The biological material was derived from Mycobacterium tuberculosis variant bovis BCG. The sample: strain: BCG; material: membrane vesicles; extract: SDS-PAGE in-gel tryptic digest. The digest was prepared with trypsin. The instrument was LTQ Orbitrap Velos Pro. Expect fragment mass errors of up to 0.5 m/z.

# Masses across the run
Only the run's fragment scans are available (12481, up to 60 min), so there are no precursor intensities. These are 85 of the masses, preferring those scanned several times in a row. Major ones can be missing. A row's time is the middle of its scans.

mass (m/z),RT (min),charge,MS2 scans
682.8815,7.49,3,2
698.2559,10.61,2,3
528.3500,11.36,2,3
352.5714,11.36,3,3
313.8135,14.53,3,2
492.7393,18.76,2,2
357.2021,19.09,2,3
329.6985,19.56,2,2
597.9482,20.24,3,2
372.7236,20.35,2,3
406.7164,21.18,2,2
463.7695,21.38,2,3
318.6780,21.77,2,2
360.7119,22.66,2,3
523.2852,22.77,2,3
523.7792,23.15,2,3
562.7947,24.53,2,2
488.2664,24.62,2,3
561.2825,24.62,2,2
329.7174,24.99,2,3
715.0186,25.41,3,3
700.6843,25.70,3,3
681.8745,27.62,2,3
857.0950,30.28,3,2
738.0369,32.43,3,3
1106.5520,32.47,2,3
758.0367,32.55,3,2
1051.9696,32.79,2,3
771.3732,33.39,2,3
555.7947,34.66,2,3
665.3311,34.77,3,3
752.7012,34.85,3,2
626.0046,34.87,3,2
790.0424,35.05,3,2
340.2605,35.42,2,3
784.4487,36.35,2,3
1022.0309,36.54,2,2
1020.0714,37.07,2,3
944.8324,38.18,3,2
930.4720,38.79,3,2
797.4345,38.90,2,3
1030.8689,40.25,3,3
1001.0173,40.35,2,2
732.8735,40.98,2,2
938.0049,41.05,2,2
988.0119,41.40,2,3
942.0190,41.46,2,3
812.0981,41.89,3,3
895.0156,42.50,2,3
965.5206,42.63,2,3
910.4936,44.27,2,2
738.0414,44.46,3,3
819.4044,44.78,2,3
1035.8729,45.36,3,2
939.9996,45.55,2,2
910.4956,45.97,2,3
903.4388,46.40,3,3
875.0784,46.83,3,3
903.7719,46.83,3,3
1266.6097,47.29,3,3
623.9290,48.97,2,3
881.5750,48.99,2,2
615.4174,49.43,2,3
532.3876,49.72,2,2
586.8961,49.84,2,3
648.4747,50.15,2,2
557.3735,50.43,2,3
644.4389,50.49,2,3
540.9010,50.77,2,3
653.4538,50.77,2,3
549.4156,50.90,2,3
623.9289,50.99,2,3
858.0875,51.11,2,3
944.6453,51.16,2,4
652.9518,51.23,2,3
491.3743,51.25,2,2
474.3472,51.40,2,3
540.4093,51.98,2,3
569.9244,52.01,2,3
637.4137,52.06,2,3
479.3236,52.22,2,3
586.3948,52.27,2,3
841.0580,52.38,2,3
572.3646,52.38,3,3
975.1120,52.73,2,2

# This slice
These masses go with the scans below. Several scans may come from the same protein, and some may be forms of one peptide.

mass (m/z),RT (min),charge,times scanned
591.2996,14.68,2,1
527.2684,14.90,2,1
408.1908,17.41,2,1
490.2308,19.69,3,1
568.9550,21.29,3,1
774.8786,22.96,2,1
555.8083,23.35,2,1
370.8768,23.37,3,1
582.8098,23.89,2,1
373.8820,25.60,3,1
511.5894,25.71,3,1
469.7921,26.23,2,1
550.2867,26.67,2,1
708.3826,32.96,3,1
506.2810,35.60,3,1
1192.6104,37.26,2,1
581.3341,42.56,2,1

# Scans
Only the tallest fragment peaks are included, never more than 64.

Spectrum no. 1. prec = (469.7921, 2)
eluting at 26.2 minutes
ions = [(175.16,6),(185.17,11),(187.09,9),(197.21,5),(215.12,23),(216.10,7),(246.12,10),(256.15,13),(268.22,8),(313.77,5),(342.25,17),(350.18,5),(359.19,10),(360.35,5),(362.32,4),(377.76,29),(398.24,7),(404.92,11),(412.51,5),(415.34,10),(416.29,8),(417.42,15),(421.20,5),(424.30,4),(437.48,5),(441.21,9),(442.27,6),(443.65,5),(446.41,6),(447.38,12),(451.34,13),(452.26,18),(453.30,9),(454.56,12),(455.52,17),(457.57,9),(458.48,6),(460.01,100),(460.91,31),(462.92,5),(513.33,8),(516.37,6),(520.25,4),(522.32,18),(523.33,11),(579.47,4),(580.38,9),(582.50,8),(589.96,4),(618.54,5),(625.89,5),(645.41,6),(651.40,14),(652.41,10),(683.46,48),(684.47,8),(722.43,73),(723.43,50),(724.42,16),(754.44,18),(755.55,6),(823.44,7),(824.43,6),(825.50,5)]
Likeliest peptide: IAAPVALQR
Reliability: 0.85
Peak annotations:
| m/z | ion |
|---|---|
| 683.46 | y6 |
| 377.76 | y7++ |
| 452.26 | b5 |
| 754.44 | y7 |
| 342.25 | y6++ |
| 256.15 | b3 |
| 185.17 | b2 |
| 684.47 | y6 M+1 |
| 416.29 | y3 |
| 398.24 | y3-H2O |
| 175.16 | y1 |
| 755.55 | y7 M+1 |
| 424.30 | a5 |

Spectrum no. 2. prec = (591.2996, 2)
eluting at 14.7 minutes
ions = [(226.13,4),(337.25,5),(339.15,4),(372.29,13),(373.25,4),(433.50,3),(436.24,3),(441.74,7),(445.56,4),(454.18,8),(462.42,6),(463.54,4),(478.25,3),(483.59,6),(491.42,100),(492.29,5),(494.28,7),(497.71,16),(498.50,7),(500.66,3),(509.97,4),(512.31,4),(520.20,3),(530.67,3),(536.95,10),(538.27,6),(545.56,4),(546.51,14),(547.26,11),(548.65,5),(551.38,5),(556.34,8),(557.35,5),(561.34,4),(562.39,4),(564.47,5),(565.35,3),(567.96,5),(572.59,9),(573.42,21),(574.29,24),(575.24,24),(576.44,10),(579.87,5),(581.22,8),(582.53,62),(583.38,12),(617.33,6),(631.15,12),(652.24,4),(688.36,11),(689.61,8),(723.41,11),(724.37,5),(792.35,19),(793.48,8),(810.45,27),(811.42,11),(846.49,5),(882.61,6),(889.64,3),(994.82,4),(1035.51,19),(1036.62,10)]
Likeliest peptide: AEVH[+57.0215]GTASPQK
Reliability: 0.75
Peak annotations:
| m/z | ion |
|---|---|
| 491.42 | y9++ |
| 582.53 | precursor-H2O++ |
| 810.45 | b8 |
| 792.35 | b8-H2O |
| 1035.51 | b10 |
| 372.29 | y3 |
| 811.42 | b8 M+1 |
| 723.41 | b7 |
| 688.36 | y7 |
| 1036.62 | b10 M+1 |
| 793.48 | b8-H2O M+1 |
| 441.74 | y8++ |
| 494.28 | b4 |
| 882.61 | y8 |
| 551.38 | b5 |
| 724.37 | b7 M+1 |
| 373.25 | y3 M+1 |
| 512.31 | y5-H2O |

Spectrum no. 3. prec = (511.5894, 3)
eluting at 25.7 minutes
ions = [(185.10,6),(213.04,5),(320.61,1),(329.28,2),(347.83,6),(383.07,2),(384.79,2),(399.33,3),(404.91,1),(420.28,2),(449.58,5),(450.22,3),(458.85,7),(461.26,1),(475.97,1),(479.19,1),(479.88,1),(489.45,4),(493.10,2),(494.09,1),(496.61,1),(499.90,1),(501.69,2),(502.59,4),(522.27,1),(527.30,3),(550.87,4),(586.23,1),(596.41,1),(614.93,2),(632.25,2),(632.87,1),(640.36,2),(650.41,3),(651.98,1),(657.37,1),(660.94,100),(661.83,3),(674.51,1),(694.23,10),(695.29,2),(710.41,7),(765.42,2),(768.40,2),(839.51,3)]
Likeliest peptide: LVGYGISNMQHGEK
Reliability: 0.90
Peak annotations:
| m/z | ion |
|---|---|
| 660.94 | y12++ |
| 694.23 | b13++ |
| 710.41 | y13++ |
| 185.10 | a2 |
| 213.04 | b2 |
| 550.87 | y10++ |

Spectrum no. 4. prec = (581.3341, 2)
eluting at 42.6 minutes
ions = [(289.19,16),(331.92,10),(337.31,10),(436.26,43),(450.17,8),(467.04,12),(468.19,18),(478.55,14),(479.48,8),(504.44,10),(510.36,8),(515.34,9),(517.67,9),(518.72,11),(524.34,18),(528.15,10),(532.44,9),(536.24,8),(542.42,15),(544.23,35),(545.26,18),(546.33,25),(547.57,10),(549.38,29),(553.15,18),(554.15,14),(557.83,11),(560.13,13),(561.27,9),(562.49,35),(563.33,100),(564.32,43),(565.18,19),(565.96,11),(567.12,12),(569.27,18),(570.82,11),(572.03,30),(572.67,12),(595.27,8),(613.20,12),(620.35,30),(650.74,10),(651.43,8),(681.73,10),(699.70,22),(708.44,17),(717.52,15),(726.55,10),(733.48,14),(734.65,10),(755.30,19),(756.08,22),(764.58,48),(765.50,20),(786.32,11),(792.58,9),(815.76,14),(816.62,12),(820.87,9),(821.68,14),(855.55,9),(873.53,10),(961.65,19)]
Likeliest peptide: TVDLLALFGGR
Reliability: 0.99
Peak annotations:
| m/z | ion |
|---|---|
| 436.26 | y4 |
| 572.03 | precursor-H2O++ |
| 620.35 | y6 |
| 549.38 | y5 |
| 961.65 | y9 |
| 524.34 | b5-H2O |
| 708.44 | b7-H2O |
| 289.19 | y3 |
| 542.42 | b5 |
| 733.48 | y7 |
| 873.53 | b8 |
| 726.55 | b7 |
| 855.55 | b8-H2O |

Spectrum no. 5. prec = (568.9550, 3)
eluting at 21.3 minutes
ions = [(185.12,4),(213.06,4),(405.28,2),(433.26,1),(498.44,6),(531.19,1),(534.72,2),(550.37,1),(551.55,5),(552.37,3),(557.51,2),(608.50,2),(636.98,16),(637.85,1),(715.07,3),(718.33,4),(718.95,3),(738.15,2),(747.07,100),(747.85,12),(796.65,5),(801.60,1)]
Against scan 3, this peptide measures about 172.10 Da heavier. Recurring here: that scan's b2. Moved by the same mass, divided by the ion's charge: scan 3's y10++ to 636.98 (y11++ here), y12++ to 747.07 (y13++ here), y13++ to 796.65 (y14++ here).
Likeliest peptide: LVGYGISNM[+15.9949]QHGEKR
Reliability: 0.99
Peak annotations:
| m/z | ion |
|---|---|
| 747.07 | y13++ |
| 636.98 | y11++ |
| 498.44 | y13+++ |
| 796.65 | y14++ |
| 185.12 | a2 |
| 213.06 | b2 |
| 718.33 | y12++ |
| 405.28 | a4 |
| 433.26 | b4 |

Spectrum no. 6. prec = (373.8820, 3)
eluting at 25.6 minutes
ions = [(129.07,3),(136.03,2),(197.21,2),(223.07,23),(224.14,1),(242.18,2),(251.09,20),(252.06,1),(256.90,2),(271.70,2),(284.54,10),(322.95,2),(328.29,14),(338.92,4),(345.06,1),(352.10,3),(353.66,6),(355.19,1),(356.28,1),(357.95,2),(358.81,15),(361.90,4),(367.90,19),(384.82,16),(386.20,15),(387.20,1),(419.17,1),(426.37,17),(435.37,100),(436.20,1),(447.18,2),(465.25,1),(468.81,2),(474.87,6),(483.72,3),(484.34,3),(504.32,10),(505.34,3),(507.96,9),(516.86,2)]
Likeliest peptide: SYTLLRPGGR
Reliability: 0.99
Peak annotations:
| m/z | ion |
|---|---|
| 435.37 | y8++ |
| 223.07 | a2 |
| 251.09 | b2 |
| 426.37 | y8-H2O++ |
| 384.82 | y7++ |
| 386.20 | y4 |
| 358.81 | b6-H2O++ |
| 328.29 | y6++ |
| 507.96 | y9-H2O++ |
| 352.10 | b3 |
| 136.03 | imm(Y) |
| 447.18 | b4-H2O |
| 516.86 | y9++ |
| 387.20 | y4 M+1 |

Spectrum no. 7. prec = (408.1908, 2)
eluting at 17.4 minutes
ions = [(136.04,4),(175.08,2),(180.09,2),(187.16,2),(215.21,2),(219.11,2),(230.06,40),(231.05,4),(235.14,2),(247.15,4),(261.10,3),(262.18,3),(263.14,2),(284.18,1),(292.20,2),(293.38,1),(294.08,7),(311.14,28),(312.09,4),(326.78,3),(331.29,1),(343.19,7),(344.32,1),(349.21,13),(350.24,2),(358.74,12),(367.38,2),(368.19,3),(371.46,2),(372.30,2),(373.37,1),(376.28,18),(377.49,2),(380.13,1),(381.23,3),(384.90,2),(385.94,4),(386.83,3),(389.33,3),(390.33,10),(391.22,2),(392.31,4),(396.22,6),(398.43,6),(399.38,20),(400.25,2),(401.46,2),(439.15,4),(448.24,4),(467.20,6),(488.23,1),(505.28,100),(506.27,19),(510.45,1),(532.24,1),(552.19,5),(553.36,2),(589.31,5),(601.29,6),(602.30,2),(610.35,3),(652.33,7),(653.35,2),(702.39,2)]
Likeliest peptide: YM[+15.9949]GVSSR
Reliability: 0.99
Peak annotations:
| m/z | ion |
|---|---|
| 505.28 | y5 |
| 311.14 | b2 |
| 399.38 | precursor-H2O++ |
| 506.27 | y5 M+1 |
| 349.21 | y3 |
| 652.33 | y6 |
| 467.20 | b4 |
| 448.24 | y4 |
| 368.19 | b3 |
| 262.18 | y2 |
| 175.08 | y1 |
| 653.35 | y6 M+1 |

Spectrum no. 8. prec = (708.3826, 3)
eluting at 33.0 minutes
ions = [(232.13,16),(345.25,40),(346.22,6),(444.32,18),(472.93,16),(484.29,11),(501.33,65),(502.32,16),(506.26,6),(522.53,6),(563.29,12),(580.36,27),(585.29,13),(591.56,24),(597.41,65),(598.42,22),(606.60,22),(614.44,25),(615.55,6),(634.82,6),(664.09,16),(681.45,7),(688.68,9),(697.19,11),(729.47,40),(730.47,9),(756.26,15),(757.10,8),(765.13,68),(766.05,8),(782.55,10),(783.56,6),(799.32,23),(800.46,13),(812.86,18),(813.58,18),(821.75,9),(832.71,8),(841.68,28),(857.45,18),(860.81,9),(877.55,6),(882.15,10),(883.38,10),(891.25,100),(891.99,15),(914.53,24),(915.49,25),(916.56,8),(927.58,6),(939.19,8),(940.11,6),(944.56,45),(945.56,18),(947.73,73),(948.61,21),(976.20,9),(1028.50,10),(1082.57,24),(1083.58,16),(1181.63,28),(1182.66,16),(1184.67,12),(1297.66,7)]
Likeliest peptide: no confident match

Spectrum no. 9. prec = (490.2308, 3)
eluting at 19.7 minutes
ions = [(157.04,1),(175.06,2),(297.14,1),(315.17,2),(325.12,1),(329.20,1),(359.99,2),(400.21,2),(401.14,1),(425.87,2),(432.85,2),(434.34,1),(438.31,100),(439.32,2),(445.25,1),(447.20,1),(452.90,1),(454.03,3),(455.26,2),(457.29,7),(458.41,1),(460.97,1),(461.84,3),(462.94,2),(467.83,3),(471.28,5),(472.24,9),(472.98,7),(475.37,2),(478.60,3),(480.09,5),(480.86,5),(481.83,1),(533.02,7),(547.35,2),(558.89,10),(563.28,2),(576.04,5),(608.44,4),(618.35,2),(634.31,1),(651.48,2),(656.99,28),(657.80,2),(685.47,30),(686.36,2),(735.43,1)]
Likeliest peptide: VGPVGHQC[+57.0215]AEC[+57.0215]VR
Reliability: 0.99
Peak annotations:
| m/z | ion |
|---|---|
| 438.31 | y11+++ |
| 685.47 | y12++ |
| 656.99 | y11++ |
| 558.89 | y9++ |
| 608.44 | y10++ |
| 461.84 | y7++ |
| 547.35 | b6 |
| 175.06 | y1 |
| 563.28 | y4 |

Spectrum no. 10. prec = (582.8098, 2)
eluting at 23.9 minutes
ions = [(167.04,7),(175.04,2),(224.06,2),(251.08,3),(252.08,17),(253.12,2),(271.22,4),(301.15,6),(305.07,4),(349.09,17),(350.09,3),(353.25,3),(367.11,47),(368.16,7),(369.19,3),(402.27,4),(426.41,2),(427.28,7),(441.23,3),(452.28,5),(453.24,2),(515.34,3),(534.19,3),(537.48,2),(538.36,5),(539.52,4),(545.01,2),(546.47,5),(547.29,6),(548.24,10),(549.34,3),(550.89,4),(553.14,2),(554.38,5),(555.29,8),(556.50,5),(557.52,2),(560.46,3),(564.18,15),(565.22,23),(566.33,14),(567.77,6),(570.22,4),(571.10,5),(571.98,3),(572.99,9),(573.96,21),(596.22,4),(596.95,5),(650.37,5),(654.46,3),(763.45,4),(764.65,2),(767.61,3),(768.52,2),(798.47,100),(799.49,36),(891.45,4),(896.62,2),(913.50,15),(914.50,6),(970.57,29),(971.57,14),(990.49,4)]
Likeliest peptide: H[+57.0215]GDPSVLQVR
Reliability: 0.65
Competing matches: [+57.0215]-HGDPSVLQVR 0.25
Peak annotations, taking the likeliest candidate:
| m/z | ion |
|---|---|
| 798.47 | y7 |
| 367.11 | b3 |
| 799.49 | y7 M+1 |
| 970.57 | y9 |
| 573.96 | precursor-H2O++ |
| 349.09 | b3-H2O |
| 252.08 | b2 |
| 913.50 | y8 |
| 971.57 | y9 M+1 |
| 167.04 | a1 |
| 368.16 | b3 M+1 |
| 914.50 | y8 M+1 |
| 650.37 | b6 |
| 763.45 | b7 |
| 891.45 | b8 |
| 990.49 | b9 |
| 402.27 | y3 |
| 515.34 | y4 |
| 350.09 | b3-H2O M+1 |
| 224.06 | a2 |
| 175.04 | y1 |

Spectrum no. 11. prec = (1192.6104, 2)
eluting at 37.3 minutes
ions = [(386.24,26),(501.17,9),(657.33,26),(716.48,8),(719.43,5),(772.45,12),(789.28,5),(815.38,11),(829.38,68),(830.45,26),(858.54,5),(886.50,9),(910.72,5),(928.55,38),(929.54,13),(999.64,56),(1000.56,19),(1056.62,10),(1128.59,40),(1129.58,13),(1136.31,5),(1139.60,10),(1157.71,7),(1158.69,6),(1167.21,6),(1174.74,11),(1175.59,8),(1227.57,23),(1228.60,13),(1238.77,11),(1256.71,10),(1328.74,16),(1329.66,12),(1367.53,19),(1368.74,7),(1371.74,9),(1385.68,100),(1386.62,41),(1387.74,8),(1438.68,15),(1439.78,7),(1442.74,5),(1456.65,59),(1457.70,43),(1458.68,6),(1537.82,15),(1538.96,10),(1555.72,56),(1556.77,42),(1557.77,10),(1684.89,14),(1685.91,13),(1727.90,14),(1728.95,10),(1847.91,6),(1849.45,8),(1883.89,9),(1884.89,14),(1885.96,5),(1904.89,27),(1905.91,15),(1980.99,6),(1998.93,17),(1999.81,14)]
Likeliest peptide: LPAVVGYEVAGTVEAVGDGVDPNR
Reliability: 0.99
Peak annotations:
| m/z | ion |
|---|---|
| 1385.68 | y14 |
| 829.38 | y8 or b8 |
| 1456.65 | y15 |
| 999.64 | b10 or y10 |
| 1555.72 | y16 |
| 1457.70 | y15 M+1 |
| 1556.77 | y16 M+1 |
| 1386.62 | y14 M+1 |
| 1128.59 | y11 |
| 928.55 | b9 or y9 |
| 1904.89 | y19 |
| 657.33 | y6 |
| 386.24 | y3 |
| 1227.57 | y12 |
| 1367.53 | b14-H2O or y14-H2O |
| 1998.93 | b21 |
| 1328.74 | y13 |
| 1905.91 | y19 M+1 |
| 1438.68 | b15-H2O or y15-H2O |
| 1537.82 | b16-H2O or y16-H2O |
| 1727.90 | b18 |
| 1999.81 | b21 M+1 |
| 1684.89 | y17 |
| 1685.91 | y17 M+1 |
| 1228.60 | y12 M+1 |
| 1129.58 | y11 M+1 |
| 1329.66 | y13 M+1 |
| 772.45 | y7 |
| 1238.77 | b13-H2O |
| 1256.71 | b13 |
| 1056.62 | b11 |
| 1728.95 | b18 M+1 |
| 1139.60 | b12-H2O |
| 1883.89 | b20 |
| 501.17 | y4 |
| 1157.71 | b12 |
| 1847.91 | y18 |
| 1158.69 | b12 M+1 |
| 1980.99 | b21-H2O |
| 1136.31 | y23++ |

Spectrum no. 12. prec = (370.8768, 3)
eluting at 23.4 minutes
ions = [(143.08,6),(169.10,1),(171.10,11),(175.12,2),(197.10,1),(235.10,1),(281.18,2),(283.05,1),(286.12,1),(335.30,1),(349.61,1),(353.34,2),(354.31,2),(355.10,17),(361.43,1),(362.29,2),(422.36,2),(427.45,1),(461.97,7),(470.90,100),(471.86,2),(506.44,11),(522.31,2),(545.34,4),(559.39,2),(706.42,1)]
Likeliest peptide: VAPHALSM[+15.9949]LR
Reliability: 0.99
Peak annotations:
| m/z | ion |
|---|---|
| 470.90 | y8++ |
| 506.44 | y9++ |
| 171.10 | b2 |
| 461.97 | y8-H2O++ |
| 143.08 | a2 |
| 422.36 | y7++ |

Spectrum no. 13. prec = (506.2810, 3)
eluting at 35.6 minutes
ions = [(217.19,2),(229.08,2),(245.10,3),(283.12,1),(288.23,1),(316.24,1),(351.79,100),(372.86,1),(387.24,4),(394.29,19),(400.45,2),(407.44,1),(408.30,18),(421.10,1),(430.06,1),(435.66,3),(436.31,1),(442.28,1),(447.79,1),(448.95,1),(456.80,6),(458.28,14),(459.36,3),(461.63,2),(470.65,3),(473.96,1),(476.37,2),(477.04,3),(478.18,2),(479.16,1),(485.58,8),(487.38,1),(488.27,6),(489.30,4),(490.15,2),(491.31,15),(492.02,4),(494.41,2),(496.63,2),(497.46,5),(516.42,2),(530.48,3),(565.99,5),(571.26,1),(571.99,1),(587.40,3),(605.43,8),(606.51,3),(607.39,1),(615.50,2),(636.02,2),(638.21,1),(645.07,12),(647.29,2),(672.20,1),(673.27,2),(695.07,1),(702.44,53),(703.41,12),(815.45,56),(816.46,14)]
Likeliest peptide: IDFRDPAPFAVLR
Reliability: 0.99
Peak annotations:
| m/z | ion |
|---|---|
| 351.79 | y6++ |
| 815.45 | b7 |
| 702.44 | y6 or y12++ |
| 408.30 | b7++ |
| 816.46 | b7 M+1 |
| 458.28 | y4 |
| 645.07 | y11++ |
| 605.43 | y5 |
| 456.80 | b8++ |
| 565.99 | b10++ |
| 530.48 | b9++ |
| 587.40 | y5-H2O |
| 606.51 | y5 M+1 |
| 459.36 | y4 M+1 |
| 647.29 | b5 |

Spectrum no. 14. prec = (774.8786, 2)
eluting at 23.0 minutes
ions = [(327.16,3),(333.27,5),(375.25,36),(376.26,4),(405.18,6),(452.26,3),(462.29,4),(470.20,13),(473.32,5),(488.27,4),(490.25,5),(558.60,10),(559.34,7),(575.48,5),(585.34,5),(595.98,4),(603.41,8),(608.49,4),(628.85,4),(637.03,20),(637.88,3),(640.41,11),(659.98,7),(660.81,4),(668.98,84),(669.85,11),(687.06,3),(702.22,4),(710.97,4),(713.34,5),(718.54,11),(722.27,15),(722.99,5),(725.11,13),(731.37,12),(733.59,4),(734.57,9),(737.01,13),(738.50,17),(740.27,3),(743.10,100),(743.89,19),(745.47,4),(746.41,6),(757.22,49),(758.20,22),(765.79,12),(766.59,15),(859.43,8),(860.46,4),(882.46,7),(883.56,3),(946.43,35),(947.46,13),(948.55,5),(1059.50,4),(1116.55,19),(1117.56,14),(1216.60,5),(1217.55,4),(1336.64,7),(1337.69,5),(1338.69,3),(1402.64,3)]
Against scan 5, this peptide measures about 156.10 Da lighter. Moved by the same mass, divided by the ion's charge: that scan's y12++ to 640.41 (y11++ here), y13++ to 668.98 (y12++ here), y14++ to 718.54 (y13++ here).
Likeliest peptide: LVGYGISNM[+15.9949]QHGEK
Reliability: 0.99
Peak annotations:
| m/z | ion |
|---|---|
| 668.98 | y12++ |
| 946.43 | y8 |
| 1116.55 | y10 |
| 1117.56 | y10 M+1 |
| 947.46 | y8 M+1 |
| 470.20 | y4 |
| 765.79 | precursor-H2O++ |
| 640.41 | y11++ |
| 718.54 | y13++ |
| 603.41 | b6 |
| 859.43 | y7 |
| 1336.64 | y12 |
| 405.18 | a4 |
| 575.48 | a6 |
| 1216.60 | b11 |
| 333.27 | y3 |
| 1337.69 | y12 M+1 |
| 490.25 | b5 |
| 585.34 | b6-H2O |
| 1217.55 | b11 M+1 |
| 1059.50 | y9 |
| 745.47 | y6 |
| 860.46 | y7 M+1 |
| 462.29 | a5 |
| 1402.64 | b13 |
| 452.26 | y4-H2O |

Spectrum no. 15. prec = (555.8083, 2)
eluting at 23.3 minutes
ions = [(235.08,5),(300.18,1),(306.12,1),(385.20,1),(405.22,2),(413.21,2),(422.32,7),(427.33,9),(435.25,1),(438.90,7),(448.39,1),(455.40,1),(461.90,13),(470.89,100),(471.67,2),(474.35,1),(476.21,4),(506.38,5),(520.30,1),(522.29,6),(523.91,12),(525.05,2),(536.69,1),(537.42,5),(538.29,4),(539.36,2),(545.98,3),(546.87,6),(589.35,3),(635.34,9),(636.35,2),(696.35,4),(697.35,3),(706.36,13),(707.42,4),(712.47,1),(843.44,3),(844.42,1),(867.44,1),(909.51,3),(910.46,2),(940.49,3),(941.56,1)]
Same neutral mass as scan 12, in a different charge state and at about the same time. Recurring here: scan 12's y7++, y8++ and y9++.
Likeliest peptide: VAPHALSM[+15.9949]LR
Reliability: 0.99
Peak annotations:
| m/z | ion |
|---|---|
| 470.89 | y8++ |
| 706.36 | y6 |
| 461.90 | y8-H2O++ |
| 635.34 | y5 |
| 422.32 | y7++ |
| 546.87 | precursor-H2O++ |
| 522.29 | y4 |
| 506.38 | y9++ |
| 476.21 | b5 |
| 707.42 | y6 M+1 |
| 940.49 | y8 |
| 843.44 | y7 |
| 589.35 | b6 |
| 636.35 | y5 M+1 |
| 435.25 | y3 |
| 844.42 | y7 M+1 |
| 941.56 | y8 M+1 |

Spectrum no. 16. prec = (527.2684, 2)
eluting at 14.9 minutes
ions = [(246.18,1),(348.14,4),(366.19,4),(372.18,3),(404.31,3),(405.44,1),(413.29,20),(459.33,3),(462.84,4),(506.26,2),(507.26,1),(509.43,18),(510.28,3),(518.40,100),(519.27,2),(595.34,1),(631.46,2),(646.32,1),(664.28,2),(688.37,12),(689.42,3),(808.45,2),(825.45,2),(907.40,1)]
Likeliest peptide: EVHGTASPQK
Reliability: 0.99
Peak annotations:
| m/z | ion |
|---|---|
| 518.40 | precursor-H2O++ |
| 413.29 | y8++ |
| 688.37 | y7 |
| 462.84 | y9++ |
| 348.14 | b3-H2O |
| 366.19 | b3 |
| 372.18 | y3 |
| 459.33 | y4 |
| 404.31 | y8-H2O++ |
| 689.42 | y7 M+1 |
| 506.26 | b5-H2O |
| 631.46 | y6 |
| 664.28 | b7-H2O |
| 595.34 | b6 |

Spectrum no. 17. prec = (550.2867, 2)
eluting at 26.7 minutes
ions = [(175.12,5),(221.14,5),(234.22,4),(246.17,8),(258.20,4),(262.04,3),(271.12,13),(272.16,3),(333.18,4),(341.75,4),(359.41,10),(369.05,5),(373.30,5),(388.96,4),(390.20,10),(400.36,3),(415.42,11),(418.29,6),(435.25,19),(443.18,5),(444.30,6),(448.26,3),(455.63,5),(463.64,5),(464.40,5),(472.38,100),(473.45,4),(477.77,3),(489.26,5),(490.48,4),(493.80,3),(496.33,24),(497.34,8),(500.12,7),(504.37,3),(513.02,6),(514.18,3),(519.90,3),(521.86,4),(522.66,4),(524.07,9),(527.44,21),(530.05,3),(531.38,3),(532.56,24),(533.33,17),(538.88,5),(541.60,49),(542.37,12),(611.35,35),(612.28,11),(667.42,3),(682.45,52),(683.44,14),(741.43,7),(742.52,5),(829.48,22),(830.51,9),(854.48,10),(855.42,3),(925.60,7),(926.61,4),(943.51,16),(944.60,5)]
Likeliest peptide: GVNFADHLAR
Reliability: 0.99
Peak annotations:
| m/z | ion |
|---|---|
| 472.38 | y8++ |
| 682.45 | y6 |
| 541.60 | precursor-H2O++ |
| 611.35 | y5 |
| 496.33 | y4 |
| 829.48 | y7 |
| 943.51 | y8 |
| 683.44 | y6 M+1 |
| 271.12 | b3 |
| 612.28 | y5 M+1 |
| 415.42 | y7++ |
| 854.48 | b8 |
| 390.20 | a4 |
| 359.41 | y3 |
| 830.51 | y7 M+1 |
| 246.17 | y2 |
| 497.34 | y4 M+1 |
| 741.43 | b7 |
| 418.29 | b4 |
| 489.26 | b5 |
| 944.60 | y8 M+1 |
| 175.12 | y1 |
| 521.86 | y9++ |
| 341.75 | y6++ |
| 855.42 | b8 M+1 |
| 400.36 | b4-H2O |

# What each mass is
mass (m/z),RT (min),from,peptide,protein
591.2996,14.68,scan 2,AEVH[+57.0215]GTASPQK (uncertain),"fadB5, if the peptide is right"
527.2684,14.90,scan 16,EVHGTASPQK,fadB5
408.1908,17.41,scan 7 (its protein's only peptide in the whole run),YM[+15.9949]GVSSR,oppC (rests on one peptide)
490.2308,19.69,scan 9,VGPVGHQC[+57.0215]AEC[+57.0215]VR,Rhomboid protease 1 (E2IBS7)
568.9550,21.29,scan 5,LVGYGISNM[+15.9949]QHGEKR,fadB5
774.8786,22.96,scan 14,LVGYGISNM[+15.9949]QHGEK,fadB5
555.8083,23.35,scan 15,VAPHALSM[+15.9949]LR,fadB5
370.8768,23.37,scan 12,VAPHALSM[+15.9949]LR,fadB5
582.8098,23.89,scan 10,H[+57.0215]GDPSVLQVR (site uncertain),fadB5
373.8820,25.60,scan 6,SYTLLRPGGR,fadB5
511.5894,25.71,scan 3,LVGYGISNMQHGEK,fadB5
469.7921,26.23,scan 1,IAAPVALQR,Oxidoreductase (A0A2I7WDF8)
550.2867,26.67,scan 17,GVNFADHLAR,fadB5
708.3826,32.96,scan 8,not assigned,-
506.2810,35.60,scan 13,IDFRDPAPFAVLR,Oxidoreductase (A0A2I7WDF8)
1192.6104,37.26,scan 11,LPAVVGYEVAGTVEAVGDGVDPNR,fadB5
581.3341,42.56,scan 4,TVDLLALFGGR,Rhomboid protease 1 (E2IBS7)

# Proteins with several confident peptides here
- Scans 1 and 13: 2 peptides of Oxidoreductase (CAB90_04163, A0A2I7WDF8). These scans cover residues 107-115 and 550-562 of its 602 residues.
- Scans 3, 5, 6, 10, 11, 12, 14, 15, 16 and 17: 8 peptides of Oxidoreductase (fadB5, A0A655J730). These scans cover residues 114-123, 144-153, 163-186, 272-281, 323-347 and 352-361 of its 439 residues. Scan 2 may belong here too.
- Scans 4 and 9: 2 peptides of Rhomboid protease 1 (E2IBS7). These scans cover residues 38-50 and 270-280 of its 284 residues.